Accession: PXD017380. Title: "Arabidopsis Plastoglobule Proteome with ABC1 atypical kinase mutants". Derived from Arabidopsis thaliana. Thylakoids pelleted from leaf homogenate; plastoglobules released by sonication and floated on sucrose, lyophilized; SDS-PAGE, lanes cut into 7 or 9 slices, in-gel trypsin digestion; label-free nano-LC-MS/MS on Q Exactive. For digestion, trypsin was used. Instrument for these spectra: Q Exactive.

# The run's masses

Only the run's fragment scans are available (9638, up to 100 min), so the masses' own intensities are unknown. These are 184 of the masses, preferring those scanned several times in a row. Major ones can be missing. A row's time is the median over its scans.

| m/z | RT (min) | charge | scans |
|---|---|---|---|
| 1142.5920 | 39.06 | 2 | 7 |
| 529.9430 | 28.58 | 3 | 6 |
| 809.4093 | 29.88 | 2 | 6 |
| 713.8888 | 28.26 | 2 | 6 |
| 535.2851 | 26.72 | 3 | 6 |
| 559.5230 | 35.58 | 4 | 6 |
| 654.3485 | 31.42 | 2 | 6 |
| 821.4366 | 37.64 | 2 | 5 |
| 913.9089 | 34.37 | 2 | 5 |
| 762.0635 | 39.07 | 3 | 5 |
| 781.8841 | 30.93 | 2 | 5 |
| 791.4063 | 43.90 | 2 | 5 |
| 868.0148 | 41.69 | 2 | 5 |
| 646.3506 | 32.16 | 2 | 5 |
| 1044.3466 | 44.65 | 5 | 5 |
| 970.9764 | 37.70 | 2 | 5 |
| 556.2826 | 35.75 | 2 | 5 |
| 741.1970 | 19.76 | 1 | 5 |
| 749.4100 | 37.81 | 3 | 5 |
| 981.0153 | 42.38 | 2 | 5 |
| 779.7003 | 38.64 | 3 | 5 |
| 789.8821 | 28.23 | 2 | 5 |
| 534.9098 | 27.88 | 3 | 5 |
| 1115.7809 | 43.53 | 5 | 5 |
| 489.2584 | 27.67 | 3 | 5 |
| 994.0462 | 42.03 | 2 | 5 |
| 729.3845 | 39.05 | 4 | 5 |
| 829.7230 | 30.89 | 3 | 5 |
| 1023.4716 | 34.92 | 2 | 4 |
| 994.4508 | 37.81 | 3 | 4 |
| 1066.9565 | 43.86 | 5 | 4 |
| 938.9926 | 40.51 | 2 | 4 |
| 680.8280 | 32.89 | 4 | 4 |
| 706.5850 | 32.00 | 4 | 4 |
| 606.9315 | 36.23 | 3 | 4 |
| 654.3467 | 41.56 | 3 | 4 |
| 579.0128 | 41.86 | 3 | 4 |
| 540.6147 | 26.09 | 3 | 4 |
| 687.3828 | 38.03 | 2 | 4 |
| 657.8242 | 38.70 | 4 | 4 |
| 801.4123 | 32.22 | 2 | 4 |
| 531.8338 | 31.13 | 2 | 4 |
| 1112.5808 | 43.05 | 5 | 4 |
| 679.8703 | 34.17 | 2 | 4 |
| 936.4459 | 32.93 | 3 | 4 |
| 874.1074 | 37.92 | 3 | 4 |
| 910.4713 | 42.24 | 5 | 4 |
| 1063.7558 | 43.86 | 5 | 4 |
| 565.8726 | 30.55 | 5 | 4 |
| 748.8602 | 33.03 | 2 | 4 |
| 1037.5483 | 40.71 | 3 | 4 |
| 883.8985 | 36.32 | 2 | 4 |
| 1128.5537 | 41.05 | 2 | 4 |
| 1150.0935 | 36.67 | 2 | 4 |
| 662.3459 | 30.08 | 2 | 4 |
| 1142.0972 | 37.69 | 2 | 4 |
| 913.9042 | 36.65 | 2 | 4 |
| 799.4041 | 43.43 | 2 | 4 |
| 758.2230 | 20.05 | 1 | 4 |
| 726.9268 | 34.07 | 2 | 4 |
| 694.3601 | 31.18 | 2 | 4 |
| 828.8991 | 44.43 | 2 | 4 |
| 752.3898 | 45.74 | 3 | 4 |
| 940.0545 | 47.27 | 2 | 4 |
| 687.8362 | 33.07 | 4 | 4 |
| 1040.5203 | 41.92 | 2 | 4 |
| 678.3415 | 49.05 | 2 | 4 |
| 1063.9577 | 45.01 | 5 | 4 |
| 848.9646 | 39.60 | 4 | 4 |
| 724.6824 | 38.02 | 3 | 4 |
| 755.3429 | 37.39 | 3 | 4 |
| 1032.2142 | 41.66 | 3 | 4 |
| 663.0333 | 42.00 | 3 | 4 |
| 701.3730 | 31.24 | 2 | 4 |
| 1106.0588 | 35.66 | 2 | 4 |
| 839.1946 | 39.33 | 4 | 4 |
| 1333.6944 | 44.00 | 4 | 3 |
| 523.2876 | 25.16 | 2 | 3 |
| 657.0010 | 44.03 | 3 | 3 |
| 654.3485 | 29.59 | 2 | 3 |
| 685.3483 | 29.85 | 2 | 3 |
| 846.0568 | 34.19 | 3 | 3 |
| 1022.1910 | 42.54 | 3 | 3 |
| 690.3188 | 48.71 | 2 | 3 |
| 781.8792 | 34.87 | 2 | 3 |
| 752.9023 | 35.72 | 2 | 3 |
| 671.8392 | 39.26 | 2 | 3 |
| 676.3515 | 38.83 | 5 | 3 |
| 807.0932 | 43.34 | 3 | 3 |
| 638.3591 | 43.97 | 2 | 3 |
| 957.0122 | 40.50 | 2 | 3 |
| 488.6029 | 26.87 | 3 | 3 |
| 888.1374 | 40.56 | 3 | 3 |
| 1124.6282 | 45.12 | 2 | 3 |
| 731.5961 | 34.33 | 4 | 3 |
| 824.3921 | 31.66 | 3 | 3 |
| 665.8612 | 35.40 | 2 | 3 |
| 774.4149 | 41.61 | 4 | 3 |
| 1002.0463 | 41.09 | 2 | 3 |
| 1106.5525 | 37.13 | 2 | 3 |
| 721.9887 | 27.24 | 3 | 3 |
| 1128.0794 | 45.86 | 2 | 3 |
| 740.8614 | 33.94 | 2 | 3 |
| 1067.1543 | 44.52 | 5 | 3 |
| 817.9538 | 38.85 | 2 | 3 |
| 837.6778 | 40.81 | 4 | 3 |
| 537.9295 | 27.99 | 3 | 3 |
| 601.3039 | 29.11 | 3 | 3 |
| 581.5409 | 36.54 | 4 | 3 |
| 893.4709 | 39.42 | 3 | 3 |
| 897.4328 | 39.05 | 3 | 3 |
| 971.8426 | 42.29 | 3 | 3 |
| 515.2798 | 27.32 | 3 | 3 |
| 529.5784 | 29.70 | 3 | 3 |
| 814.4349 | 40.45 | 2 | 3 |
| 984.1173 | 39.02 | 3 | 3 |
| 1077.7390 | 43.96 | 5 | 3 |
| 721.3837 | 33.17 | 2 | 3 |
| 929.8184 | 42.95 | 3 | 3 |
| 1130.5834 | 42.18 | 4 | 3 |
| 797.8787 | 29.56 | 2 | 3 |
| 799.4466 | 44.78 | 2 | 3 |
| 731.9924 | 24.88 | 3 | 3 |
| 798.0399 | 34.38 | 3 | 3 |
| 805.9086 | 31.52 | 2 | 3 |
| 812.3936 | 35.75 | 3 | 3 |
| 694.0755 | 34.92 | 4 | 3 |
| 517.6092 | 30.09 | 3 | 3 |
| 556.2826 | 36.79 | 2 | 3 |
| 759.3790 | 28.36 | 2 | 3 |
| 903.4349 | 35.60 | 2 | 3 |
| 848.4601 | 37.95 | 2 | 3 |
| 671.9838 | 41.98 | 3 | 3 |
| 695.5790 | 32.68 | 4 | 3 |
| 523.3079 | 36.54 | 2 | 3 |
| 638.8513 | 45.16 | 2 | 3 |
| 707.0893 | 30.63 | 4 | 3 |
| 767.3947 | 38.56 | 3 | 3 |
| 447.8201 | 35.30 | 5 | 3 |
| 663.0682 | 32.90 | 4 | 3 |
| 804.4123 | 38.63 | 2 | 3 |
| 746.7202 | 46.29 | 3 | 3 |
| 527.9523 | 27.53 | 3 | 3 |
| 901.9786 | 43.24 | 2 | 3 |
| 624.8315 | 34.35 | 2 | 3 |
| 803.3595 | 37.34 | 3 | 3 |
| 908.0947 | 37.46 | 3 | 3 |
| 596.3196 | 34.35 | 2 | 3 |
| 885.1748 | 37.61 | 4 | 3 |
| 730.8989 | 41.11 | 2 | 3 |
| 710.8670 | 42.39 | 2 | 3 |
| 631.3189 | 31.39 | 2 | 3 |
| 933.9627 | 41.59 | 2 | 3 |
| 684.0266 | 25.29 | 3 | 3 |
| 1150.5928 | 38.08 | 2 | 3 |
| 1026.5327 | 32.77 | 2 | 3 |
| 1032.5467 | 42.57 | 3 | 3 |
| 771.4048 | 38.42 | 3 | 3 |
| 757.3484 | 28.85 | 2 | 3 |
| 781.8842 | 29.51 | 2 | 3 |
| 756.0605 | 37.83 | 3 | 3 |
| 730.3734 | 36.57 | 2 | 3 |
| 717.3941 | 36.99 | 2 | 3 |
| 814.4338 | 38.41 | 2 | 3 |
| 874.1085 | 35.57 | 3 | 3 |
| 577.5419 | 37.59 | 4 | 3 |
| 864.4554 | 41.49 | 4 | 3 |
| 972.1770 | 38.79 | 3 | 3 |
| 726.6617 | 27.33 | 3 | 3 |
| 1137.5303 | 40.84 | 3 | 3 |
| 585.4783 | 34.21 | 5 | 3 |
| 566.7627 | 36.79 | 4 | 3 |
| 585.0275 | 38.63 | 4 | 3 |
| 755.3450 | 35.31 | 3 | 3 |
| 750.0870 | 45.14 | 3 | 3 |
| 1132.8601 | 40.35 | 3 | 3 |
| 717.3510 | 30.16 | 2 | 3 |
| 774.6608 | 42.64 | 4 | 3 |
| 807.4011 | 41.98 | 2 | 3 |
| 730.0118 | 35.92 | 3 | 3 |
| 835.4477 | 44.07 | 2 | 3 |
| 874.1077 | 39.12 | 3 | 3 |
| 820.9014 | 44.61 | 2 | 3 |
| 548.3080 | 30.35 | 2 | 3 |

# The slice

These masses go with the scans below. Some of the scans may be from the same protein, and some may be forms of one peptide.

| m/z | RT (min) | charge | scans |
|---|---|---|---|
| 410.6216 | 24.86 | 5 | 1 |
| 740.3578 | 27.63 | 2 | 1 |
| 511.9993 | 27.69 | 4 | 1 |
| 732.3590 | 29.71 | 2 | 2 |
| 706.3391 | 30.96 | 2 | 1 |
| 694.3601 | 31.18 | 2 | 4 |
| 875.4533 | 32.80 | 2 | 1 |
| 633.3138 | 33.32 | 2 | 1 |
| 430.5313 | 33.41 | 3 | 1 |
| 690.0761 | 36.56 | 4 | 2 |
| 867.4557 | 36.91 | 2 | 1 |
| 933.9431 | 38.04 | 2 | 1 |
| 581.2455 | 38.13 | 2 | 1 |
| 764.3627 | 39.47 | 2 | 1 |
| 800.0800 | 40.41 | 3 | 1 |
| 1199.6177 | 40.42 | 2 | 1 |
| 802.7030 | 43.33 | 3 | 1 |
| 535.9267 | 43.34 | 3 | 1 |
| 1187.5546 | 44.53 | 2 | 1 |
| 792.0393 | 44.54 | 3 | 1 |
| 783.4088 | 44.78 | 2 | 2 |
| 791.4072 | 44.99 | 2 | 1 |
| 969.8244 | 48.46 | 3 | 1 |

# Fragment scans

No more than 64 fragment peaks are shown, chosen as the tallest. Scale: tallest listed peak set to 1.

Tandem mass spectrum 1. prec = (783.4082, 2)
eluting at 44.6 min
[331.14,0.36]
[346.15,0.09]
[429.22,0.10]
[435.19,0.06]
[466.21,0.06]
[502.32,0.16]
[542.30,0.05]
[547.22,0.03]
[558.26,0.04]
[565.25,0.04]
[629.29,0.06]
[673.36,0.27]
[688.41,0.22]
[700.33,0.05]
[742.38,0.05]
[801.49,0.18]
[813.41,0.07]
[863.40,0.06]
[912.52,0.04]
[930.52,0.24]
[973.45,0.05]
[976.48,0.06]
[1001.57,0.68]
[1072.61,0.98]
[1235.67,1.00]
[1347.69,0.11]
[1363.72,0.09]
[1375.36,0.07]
Top hit: MAQYAAELWELLK
Assignment confidence: 99%
Protein: Ferredoxin--NADP reductase, leaf isozyme 2, chloroplastic (LFNR2, Q8W493)
Peak identities:
ion	m/z
y10	1235.67
y9	1072.61
y8	1001.57
b3	331.14
y11-H2O^2	673.36
y7	930.52
y5	688.41
y6	801.49
y4	502.32
y11	1363.72
int. YAAE	435.19
int. LWEL	542.30
y7-H2O	912.52
b5	565.25
int. ELWE	558.26

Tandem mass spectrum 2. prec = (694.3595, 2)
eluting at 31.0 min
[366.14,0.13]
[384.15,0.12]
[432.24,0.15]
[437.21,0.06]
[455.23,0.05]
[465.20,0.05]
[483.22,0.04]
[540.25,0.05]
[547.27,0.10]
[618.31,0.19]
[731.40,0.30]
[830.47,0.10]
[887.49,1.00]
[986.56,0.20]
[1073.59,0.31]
Top hit: EGQSVGVIADGIDK
Assignment confidence: 99%
Protein: Ferredoxin--NADP reductase, leaf isozyme 2, chloroplastic (LFNR2, Q8W493)
Peak identities:
ion	m/z
y9	887.49
y11	1073.59
y7	731.40
y10	986.56
y6	618.31
y4	432.24
b4-H2O	384.15
y8	830.47
y5	547.27
b6-H2O	540.25
b5-H2O	483.22

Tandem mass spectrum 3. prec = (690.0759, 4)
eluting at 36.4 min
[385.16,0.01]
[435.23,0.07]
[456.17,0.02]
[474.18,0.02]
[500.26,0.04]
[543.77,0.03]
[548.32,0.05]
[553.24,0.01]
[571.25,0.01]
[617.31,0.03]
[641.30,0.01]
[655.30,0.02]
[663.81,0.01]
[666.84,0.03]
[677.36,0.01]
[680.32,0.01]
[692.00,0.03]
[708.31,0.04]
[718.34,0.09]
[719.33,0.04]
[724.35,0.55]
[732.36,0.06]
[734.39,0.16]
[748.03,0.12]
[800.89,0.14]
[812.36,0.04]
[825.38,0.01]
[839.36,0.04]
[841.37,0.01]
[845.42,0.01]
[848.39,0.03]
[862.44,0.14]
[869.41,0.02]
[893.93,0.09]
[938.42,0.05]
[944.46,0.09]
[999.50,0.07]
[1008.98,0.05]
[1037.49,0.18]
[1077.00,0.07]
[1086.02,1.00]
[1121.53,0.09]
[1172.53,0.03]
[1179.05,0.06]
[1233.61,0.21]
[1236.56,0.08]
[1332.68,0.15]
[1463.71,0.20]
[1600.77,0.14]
Top hit: ITADDAPGETWHMVFSHQGEIPYR
Assignment confidence: 99%
Protein: Ferredoxin--NADP reductase, leaf isozyme 2, chloroplastic (LFNR2, Q8W493)
Peak identities:
ion	m/z
y18^2	1086.02
y18^3	724.35
y10	1233.61
y12	1463.71
y17^2	1037.49
y6	734.39
y11	1332.68
y7	862.44
y13	1600.77
y13^2	800.89
y19^3	748.03
y14^2	893.93
y15^2	944.46
y19^2	1121.53
y21^2	1236.56
y3	435.23
y18-H2O^2	1077.00
y8	999.50
y20^2	1179.05
y12^2	732.36
y4	548.32
y16^2	1008.98
y22^3	848.39
y11^2	666.84
y10^2	617.31
y17^3	692.00
y9^2	543.77
y7-NH3	845.42
y5	677.36
int. PGETW	571.25

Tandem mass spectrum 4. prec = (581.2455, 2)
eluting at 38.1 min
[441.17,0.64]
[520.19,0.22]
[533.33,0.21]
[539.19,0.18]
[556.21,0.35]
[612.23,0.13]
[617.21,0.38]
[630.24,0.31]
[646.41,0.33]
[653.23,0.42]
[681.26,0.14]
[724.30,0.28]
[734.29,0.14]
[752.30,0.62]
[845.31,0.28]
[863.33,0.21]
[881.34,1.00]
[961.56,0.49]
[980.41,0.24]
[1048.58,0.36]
Top hit: AEQWNVEVY + an aluminium ion in place of three protons (+23.958 Da) (site open)
Assignment confidence: 90%
Protein: Ferredoxin--NADP reductase, leaf isozyme 2, chloroplastic (LFNR2, Q8W493)
Peak identities:
ion	m/z
b7	881.34
b6	752.30
b5	653.23
a6	724.30
b8	980.41
b7-H2O	863.33
b4	539.19
b6-H2O	734.29

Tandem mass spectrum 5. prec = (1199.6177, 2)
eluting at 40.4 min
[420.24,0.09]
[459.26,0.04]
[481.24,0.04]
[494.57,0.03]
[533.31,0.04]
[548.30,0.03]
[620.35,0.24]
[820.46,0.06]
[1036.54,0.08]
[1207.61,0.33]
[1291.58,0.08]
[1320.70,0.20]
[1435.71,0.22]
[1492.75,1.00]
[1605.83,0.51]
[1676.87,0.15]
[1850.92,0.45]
Top hit: LYSIASSALGDLGNSETVSLC[+71.0371]VK
Assignment confidence: 90%
Protein: Ferredoxin--NADP reductase, leaf isozyme 2, chloroplastic (LFNR2, Q8W493)
Peak identities:
ion	m/z
y14	1492.75
y15	1605.83
y18	1850.92
y11	1207.61
y5	620.35
y13	1435.71
y12	1320.70
y16	1676.87
y9	1036.54
y7	820.46
y4	533.31
b4-H2O	459.26
b5	548.30

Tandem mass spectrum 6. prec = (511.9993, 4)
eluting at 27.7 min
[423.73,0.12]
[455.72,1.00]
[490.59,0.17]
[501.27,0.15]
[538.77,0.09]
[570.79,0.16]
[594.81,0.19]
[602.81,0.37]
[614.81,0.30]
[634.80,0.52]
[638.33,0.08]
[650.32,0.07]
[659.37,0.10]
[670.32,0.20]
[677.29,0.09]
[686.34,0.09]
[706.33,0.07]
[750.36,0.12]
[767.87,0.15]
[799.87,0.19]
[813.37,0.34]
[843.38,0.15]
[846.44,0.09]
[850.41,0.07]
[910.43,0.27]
Top hit: VFLSGDSAGANIVHHM[Oxidation]AM[Oxidation]R
Assignment confidence: 90%
Protein: Probable carboxylesterase 12 (CXE12, Q9SMN0)
Peak identities:
ion	m/z
y11^2	634.80
y11-CH4SO^2	602.81
y12^2	670.32
y15^2	799.87
y16^2	843.38
y15-CH4SO^2	767.87
y5	677.29
b7	706.33

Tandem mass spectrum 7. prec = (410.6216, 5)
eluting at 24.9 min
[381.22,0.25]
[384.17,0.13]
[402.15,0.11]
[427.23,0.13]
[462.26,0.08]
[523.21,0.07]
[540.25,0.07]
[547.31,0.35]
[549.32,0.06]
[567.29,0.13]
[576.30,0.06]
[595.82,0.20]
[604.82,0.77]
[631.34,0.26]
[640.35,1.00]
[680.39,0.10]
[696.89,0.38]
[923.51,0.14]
Top hit: EGQSVGVIADGIDKNGKPHK
Assignment confidence: 90%
Protein: Ferredoxin--NADP reductase, leaf isozyme 2, chloroplastic (LFNR2, Q8W493)
Peak identities:
ion	m/z
y12^2	640.35
y11^2	604.82
y13^2	696.89
y10^2	547.31
y12-H2O^2	631.34
y3	381.22
y11-H2O^2	595.82
y8	923.51
y12^3	427.23
y6	680.39
y8^2	462.26
b6-H2O	540.25
y5-NH3	549.32

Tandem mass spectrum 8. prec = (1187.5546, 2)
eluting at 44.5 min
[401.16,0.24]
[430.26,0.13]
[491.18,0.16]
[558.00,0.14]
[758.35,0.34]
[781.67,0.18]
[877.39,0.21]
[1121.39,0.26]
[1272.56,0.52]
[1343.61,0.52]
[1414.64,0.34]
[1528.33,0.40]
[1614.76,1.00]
Top hit: GIDDIM[Oxidation]VSLAANDGIDWFDYK
Assignment confidence: 90%
Protein: Ferredoxin--NADP reductase, leaf isozyme 2, chloroplastic (LFNR2, Q8W493)
Peak identities:
ion	m/z
y14	1614.76
y11	1343.61
y10	1272.56
y5	758.35
y12	1414.64
b4	401.16

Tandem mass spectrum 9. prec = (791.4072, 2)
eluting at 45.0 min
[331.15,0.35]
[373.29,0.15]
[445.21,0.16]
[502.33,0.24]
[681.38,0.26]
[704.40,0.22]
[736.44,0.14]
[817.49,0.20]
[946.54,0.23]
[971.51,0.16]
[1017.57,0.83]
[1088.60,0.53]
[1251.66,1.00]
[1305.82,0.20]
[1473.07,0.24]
Against scan 1, the neutral mass is about 16.00 Da heavier. Moved by the same mass: that scan's y5 to 704.40, y6 to 817.49, y7 to 946.54, y8 to 1017.57, y9 to 1088.60.
Top hit: MAQYAAELW[Oxidation]ELLK
Assignment confidence: 90%
Protein: Ferredoxin--NADP reductase, leaf isozyme 2, chloroplastic (LFNR2, Q8W493)
Peak identities:
ion	m/z
y10	1251.66
y8	1017.57
y9	1088.60
y11-H2O^2	681.38
y4	502.33
y7	946.54
y5	704.40
y6	817.49
y3	373.29

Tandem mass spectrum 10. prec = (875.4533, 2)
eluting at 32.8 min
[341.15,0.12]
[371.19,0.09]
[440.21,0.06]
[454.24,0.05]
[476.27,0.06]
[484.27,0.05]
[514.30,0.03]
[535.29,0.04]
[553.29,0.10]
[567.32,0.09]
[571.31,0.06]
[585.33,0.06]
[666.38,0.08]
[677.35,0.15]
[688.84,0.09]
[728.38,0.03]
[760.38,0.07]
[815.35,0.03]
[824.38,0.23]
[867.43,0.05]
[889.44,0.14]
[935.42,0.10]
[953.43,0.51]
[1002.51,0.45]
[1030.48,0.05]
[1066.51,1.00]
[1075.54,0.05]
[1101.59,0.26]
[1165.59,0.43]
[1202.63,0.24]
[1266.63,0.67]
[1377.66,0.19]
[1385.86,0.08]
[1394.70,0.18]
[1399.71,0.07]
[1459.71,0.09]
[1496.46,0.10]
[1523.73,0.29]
Top hit: ILEQTVIEM[Oxidation]NSDLTK
Assignment confidence: 99%
Protein: Membrane-associated protein VIPP1, chloroplastic (VIPP1, O80796)
Peak identities:
ion	m/z
y9	1066.51
y11	1266.63
y8	953.43
y9-CH4SO	1002.51
y10	1165.59
y13	1523.73
y11-CH4SO	1202.63
y7	824.38
y12-NH3	1377.66
y12	1394.70
y6	677.35
y8-H2O	935.42
b5-H2O	567.32
y12-H2O^2	688.84
b6-H2O	666.38
b5	585.33
y4	476.27
b4	484.27

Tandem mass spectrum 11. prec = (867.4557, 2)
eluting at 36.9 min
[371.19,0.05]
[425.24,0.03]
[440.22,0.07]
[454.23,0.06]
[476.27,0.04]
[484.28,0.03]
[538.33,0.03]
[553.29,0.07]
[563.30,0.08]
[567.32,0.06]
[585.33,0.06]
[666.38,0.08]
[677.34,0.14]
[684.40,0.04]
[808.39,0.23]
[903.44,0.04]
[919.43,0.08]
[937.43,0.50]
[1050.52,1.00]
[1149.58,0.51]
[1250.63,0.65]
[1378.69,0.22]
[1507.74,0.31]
Against scan 10, the neutral mass is about 16.00 Da lighter. Recurring here: scan 10's b4, b5, y4 and y6. Shifted by that mass: that scan's y7 to 808.39, y8 to 937.43, y9 to 1050.52, y10 to 1149.58, y11 to 1250.63.
Top hit: ILEQTVIEMNSDLTK
Assignment confidence: 99%
Protein: Membrane-associated protein VIPP1, chloroplastic (VIPP1, O80796)
Peak identities:
ion	m/z
y9	1050.52
y11	1250.63
y10	1149.58
y8	937.43
y13	1507.74
y7	808.39
y12	1378.69
y6	677.34
y8-H2O	919.43
y5	563.30
b6-H2O	666.38
b5	585.33
b5-H2O	567.32
b6	684.40
y4	476.27
b4	484.28

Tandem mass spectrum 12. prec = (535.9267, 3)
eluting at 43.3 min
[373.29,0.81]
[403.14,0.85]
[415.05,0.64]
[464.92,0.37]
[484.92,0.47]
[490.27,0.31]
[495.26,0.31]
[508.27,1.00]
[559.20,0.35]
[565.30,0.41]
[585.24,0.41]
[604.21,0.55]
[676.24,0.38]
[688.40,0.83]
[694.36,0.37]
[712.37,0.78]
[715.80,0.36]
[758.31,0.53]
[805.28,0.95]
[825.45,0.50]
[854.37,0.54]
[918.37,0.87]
Top hit: none found

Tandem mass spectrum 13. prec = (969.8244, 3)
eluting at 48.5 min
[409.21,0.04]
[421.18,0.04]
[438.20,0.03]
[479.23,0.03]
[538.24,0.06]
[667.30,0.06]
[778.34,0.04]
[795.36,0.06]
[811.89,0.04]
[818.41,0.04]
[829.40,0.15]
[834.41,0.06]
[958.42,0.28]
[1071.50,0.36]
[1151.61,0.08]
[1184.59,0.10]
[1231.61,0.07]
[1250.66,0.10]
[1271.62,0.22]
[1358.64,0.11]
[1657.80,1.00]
Top hit: FNGLAW[Dioxidation]LFLGVPTTSSLLYQEEFDK
Assignment confidence: 35%
Protein: Ferredoxin--NADP reductase, leaf isozyme 2, chloroplastic (LFNR2, Q8W493), if the peptide is right
Peak identities:
ion	m/z
y14	1657.80
y8	1071.50
y7	958.42
y10	1271.62
y14^2	829.40
y11	1358.64
b11	1250.66
y9	1184.59
b10	1151.61
y5	667.30
y6	795.36
b7	834.41
y6-NH3	778.34
y3	409.21
int. W[Dioxidation]LF	479.23

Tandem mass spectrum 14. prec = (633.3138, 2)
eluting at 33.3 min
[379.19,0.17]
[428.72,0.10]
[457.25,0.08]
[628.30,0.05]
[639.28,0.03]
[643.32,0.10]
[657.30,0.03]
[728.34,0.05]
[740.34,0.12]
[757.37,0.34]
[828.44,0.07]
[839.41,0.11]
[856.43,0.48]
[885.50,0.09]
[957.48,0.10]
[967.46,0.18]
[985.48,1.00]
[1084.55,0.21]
Relative to scan 4, this peptide measures about 104.14 Da heavier. Shifted by that mass: scan 4's b4 to 643.32 (b5 here), b5 to 757.37 (b6 here), b6 to 856.43 (b7 here), b7 to 985.48 (b8 here), b8 to 1084.55 (b9 here).
Top hit: KAEQWNVEVY
Assignment confidence: 99%
Protein: Ferredoxin--NADP reductase, leaf isozyme 2, chloroplastic (LFNR2, Q8W493)
Peak identities:
ion	m/z
b8	985.48
b7	856.43
b6	757.37
b9	1084.55
b8-H2O	967.46
b6^2	379.19
b6-NH3	740.34
b7-NH3	839.41
b5	643.32
b7^2	428.72
a8	957.48
a7	828.44

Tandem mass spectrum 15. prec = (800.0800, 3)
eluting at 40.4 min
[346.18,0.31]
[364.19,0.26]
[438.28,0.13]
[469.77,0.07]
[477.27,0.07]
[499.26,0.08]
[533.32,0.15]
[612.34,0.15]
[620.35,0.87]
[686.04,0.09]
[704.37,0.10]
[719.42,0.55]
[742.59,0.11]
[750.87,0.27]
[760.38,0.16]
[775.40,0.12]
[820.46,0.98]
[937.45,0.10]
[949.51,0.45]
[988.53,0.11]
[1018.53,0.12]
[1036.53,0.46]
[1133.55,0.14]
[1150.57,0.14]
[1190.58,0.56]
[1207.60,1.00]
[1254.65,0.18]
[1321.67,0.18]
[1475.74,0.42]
Same neutral mass as scan 5, at another charge and at about the same time. Shared peaks include scan 5's y4, y5, y7, y9 and y11.
Top hit: LYSIASSALGDLGNSETVSLC[+71.0371]VK
Assignment confidence: 90%
Protein: Ferredoxin--NADP reductase, leaf isozyme 2, chloroplastic (LFNR2, Q8W493)
Peak identities:
ion	m/z
y11	1207.60
y7	820.46
y5	620.35
y11-NH3	1190.58
y6	719.42
y9	1036.53
y8	949.51
b3-H2O	346.18
b3	364.19
y4	533.32
y10-NH3	1133.55
y10	1150.57
b8-H2O	775.40
y9-H2O	1018.53
b7-H2O	704.37
b4	477.27

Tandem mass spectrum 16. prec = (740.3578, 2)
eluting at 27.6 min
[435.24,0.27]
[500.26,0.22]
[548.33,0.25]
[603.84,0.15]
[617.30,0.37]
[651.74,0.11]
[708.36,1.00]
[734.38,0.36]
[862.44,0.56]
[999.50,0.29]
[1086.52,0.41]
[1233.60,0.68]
Against scan 3, the neutral mass is about 1277.57 Da lighter. Shared peaks include scan 3's y3, y4, y6, y7, y8, y10 and y10^2.
Top hit: M[Oxidation]VFSHQGEIPYR
Assignment confidence: 99%
Protein: Ferredoxin--NADP reductase, leaf isozyme 2, chloroplastic (LFNR2, Q8W493)
Peak identities:
ion	m/z
p-CH4SO^2	708.36
y10	1233.60
y7	862.44
y9	1086.52
y10^2	617.30
y6	734.38
y8	999.50
y3	435.24
y4	548.33
y8^2	500.26

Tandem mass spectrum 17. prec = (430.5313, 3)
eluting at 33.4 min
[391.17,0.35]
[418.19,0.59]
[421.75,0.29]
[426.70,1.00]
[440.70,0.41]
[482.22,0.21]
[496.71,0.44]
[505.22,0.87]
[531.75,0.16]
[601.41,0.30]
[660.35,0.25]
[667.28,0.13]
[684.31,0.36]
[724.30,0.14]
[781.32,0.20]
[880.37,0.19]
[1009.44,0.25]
Top hit: KAEQWNVEVY with an aluminium ion in place of three protons (+23.958 Da); the site is not settled
Assignment confidence: 40%
Protein: Ferredoxin--NADP reductase, leaf isozyme 2, chloroplastic (LFNR2, Q8W493), if the peptide is right
Peak identities:
ion	m/z
b8^2	505.22
b8-NH3^2	496.71
b7^2	440.70
b6^2	391.17
b8	1009.44
b6	781.32
b5	667.28

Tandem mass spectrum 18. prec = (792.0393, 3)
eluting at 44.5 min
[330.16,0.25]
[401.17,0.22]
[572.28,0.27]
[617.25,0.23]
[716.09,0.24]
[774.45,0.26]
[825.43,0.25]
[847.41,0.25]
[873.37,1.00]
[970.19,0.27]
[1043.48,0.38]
Top hit: GIDDIM[Oxidation]VSLAANDGIDWFDYK
Assignment confidence: 60%
Protein: Ferredoxin--NADP reductase, leaf isozyme 2, chloroplastic (LFNR2, Q8W493), if the peptide is right
Peak identities:
ion	m/z
y6	873.37
y8	1043.48
y4	572.28
b4	401.17

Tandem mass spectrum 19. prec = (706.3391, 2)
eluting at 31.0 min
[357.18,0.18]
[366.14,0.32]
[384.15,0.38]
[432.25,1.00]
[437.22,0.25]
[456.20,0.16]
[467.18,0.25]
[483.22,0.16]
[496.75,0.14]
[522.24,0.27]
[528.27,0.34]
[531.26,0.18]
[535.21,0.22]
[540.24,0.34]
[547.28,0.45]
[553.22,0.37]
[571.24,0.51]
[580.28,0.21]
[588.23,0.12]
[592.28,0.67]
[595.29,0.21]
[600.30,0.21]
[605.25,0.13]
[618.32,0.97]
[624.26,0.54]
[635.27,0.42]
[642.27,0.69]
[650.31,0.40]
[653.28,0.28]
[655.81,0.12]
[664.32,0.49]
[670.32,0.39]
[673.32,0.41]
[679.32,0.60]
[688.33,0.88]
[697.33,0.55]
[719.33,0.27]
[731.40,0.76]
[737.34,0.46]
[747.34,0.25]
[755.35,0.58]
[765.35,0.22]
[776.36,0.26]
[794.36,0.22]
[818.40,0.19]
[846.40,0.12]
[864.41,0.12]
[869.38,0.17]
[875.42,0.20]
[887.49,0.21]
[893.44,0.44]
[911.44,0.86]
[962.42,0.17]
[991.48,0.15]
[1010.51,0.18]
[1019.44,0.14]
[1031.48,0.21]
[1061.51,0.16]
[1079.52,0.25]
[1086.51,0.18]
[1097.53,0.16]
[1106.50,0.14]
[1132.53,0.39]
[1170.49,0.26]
Relative to scan 2, this peptide measures about 23.96 Da heavier. Shared peaks include scan 2's y4. Moved by the same mass: scan 2's y5 to 571.24, y6 to 642.27, y7 to 755.35, y9 to 911.44, y10 to 1010.51.
Top hit: EGQSVGVIADGIDK with an aluminium ion in place of three protons (+23.958 Da); the site is not settled
Assignment confidence: 90%
Protein: Ferredoxin--NADP reductase, leaf isozyme 2, chloroplastic (LFNR2, Q8W493)
Peak identities:
ion	m/z
y4	432.25
y9	911.44
y6	642.27
y7	755.35
p-H2O^2	697.33
y6-H2O	624.26
y5	571.24
y7-H2O	737.34
y9-H2O	893.44
b12-H2O	1132.53
b4-H2O	384.15
y5-H2O	553.22
b6-H2O	540.24
y11-H2O	1079.52
y10	1010.51
b10-H2O	962.42
b5-H2O	483.22
y11	1097.53
b11-H2O	1019.44
y10-H2O^2	496.75

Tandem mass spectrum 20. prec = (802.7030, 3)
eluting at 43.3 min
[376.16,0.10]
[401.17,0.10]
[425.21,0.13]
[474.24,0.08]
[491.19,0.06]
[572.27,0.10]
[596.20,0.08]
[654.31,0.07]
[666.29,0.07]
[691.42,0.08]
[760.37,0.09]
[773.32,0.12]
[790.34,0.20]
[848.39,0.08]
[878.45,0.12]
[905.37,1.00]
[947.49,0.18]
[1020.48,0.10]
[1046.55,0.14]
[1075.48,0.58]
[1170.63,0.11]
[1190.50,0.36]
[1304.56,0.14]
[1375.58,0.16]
Against scan 8, the neutral mass is about 31.99 Da heavier. The peaks in common include scan 8's b4. Shifted by that mass: that scan's y5 to 790.34, y10 to 1304.56, y11 to 1375.58.
Top hit: GIDDIM[Oxidation]VSLAANDGIDW[Dioxidation]FDYK
Assignment confidence: 90%
Protein: Ferredoxin--NADP reductase, leaf isozyme 2, chloroplastic (LFNR2, Q8W493)
Peak identities:
ion	m/z
y6	905.37
y8	1075.48
y9	1190.50
y5	790.34
y11	1375.58
y10	1304.56
y3	425.21
y5-NH3	773.32
b4	401.17
y4	572.27
b7	760.37
int. DW[Dioxidation]FD	596.20

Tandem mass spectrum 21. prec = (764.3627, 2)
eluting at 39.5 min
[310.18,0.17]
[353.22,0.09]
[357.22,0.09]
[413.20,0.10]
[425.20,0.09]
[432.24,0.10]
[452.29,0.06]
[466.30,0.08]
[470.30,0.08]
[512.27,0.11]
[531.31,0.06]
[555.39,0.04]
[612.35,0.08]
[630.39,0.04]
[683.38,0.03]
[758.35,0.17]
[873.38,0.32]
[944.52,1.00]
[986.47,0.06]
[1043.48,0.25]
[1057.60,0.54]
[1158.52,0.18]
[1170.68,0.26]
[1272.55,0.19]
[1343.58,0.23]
Relative to scan 8, the neutral mass is about 846.38 Da lighter. Shared peaks include that scan's y5, y10 and y11.
Top hit: LAANDGIDWFDYK
Assignment confidence: 99%
Protein: Ferredoxin--NADP reductase, leaf isozyme 2, chloroplastic (LFNR2, Q8W493)
Peak identities:
ion	m/z
y6	873.38
y8	1043.48
y11	1343.58
y10	1272.55
y9	1158.52
y5	758.35
y2	310.18
y3	425.20
y7	986.47

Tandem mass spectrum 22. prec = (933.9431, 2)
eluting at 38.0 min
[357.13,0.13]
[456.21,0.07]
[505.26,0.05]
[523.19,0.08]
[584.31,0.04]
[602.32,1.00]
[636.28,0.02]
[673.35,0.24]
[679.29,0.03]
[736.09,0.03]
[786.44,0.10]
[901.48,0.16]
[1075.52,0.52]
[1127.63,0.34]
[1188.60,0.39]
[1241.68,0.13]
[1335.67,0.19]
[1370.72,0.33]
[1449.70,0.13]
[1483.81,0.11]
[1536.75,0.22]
Top hit: GVC[+71.0371]SNFLC[+71.0371]DLAPGSDVK
Assignment confidence: 90%
Protein: Ferredoxin--NADP reductase, leaf isozyme 2, chloroplastic (LFNR2, Q8W493)
Peak identities:
ion	m/z
y6	602.32
y10	1075.52
y11	1188.60
y7	673.35
y14	1536.75
y12	1335.67
y13	1449.70
y8	786.44
int. PGSDV	456.21
y6-H2O	584.31
b6	679.29

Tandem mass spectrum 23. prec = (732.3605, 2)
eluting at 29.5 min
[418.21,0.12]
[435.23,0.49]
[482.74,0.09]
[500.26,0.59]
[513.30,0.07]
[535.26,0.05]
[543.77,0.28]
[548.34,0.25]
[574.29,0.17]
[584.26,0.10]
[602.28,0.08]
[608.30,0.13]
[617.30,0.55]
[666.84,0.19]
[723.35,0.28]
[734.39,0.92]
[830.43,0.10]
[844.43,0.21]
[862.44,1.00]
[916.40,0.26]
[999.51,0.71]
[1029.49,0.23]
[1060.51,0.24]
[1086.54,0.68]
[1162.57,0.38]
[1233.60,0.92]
Relative to scan 16, this peptide measures about 15.99 Da lighter. Recurring here: that scan's y3, y6, y7, y8, y8^2, y9, y10 and y10^2.
Top hit: MVFSHQGEIPYR
Assignment confidence: 99%
Protein: Ferredoxin--NADP reductase, leaf isozyme 2, chloroplastic (LFNR2, Q8W493)
Peak identities:
ion	m/z
y7	862.44
y6	734.39
y10	1233.60
y8	999.51
y9	1086.54
y8^2	500.26
y10^2	617.30
y3	435.23
y9^2	543.77
p-H2O^2	723.35
b8	916.40
b9	1029.49
y7-H2O	844.43
y11^2	666.84
y10-H2O^2	608.30
y3-NH3	418.21
b5-H2O	584.26
b5	602.28
y9-NH3^2	535.26

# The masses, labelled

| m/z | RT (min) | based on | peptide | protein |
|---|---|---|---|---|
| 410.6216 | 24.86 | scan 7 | EGQSVGVIADGIDKNGKPHK | LFNR2 |
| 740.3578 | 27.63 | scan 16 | M[Oxidation]VFSHQGEIPYR | LFNR2 |
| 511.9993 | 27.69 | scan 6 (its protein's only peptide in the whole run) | VFLSGDSAGANIVHHM[Oxidation]AM[Oxidation]R | CXE12 (rests on one peptide) |
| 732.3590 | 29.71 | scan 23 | MVFSHQGEIPYR | LFNR2 |
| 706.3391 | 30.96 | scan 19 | EGQSVGVIADGIDK plus an aluminium ion in place of three protons (+23.958 Da), site not determined | LFNR2 |
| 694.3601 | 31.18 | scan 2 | EGQSVGVIADGIDK | LFNR2 |
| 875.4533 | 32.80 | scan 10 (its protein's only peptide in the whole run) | ILEQTVIEM[Oxidation]NSDLTK | VIPP1 (rests on one peptide) |
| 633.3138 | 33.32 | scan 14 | KAEQWNVEVY | LFNR2 |
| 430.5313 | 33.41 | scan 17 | KAEQWNVEVY + an aluminium ion in place of three protons (+23.958 Da) (site open) (only a guess) | LFNR2, if the peptide is right |
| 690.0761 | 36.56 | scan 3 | ITADDAPGETWHMVFSHQGEIPYR | LFNR2 |
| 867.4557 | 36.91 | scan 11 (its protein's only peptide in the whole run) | ILEQTVIEMNSDLTK | VIPP1 (rests on one peptide) |
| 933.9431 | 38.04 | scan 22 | GVC[+71.0371]SNFLC[+71.0371]DLAPGSDVK | LFNR2 |
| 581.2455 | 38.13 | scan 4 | AEQWNVEVY with an aluminium ion in place of three protons (+23.958 Da) (unlocalised) | LFNR2 |
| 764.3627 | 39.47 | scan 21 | LAANDGIDWFDYK | LFNR2 |
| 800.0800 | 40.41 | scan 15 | LYSIASSALGDLGNSETVSLC[+71.0371]VK | LFNR2 |
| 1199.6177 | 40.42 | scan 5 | LYSIASSALGDLGNSETVSLC[+71.0371]VK | LFNR2 |
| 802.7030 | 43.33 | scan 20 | GIDDIM[Oxidation]VSLAANDGIDW[Dioxidation]FDYK | LFNR2 |
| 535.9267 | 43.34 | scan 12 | no label | - |
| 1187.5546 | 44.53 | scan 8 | GIDDIM[Oxidation]VSLAANDGIDWFDYK | LFNR2 |
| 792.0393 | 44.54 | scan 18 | GIDDIM[Oxidation]VSLAANDGIDWFDYK (uncertain) | LFNR2, if the peptide is right |
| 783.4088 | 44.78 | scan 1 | MAQYAAELWELLK | LFNR2 |
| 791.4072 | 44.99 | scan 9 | MAQYAAELW[Oxidation]ELLK | LFNR2 |
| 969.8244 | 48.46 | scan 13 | FNGLAW[Dioxidation]LFLGVPTTSSLLYQEEFDK (only a guess) | LFNR2, if the peptide is right |

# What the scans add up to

- Scans 1, 2, 3, 4, 5, 7, 8, 9, 14, 15, 16, 19, 20, 21, 22 and 23: 11 peptides of Ferredoxin--NADP reductase, leaf isozyme 2, chloroplastic (LFNR2, Q8W493). These scans cover residues 103-146, 149-171, 185-201, 306-318, 335-355 and 360-369 of its 369 residues. Scans 13, 17 and 18 may belong here too.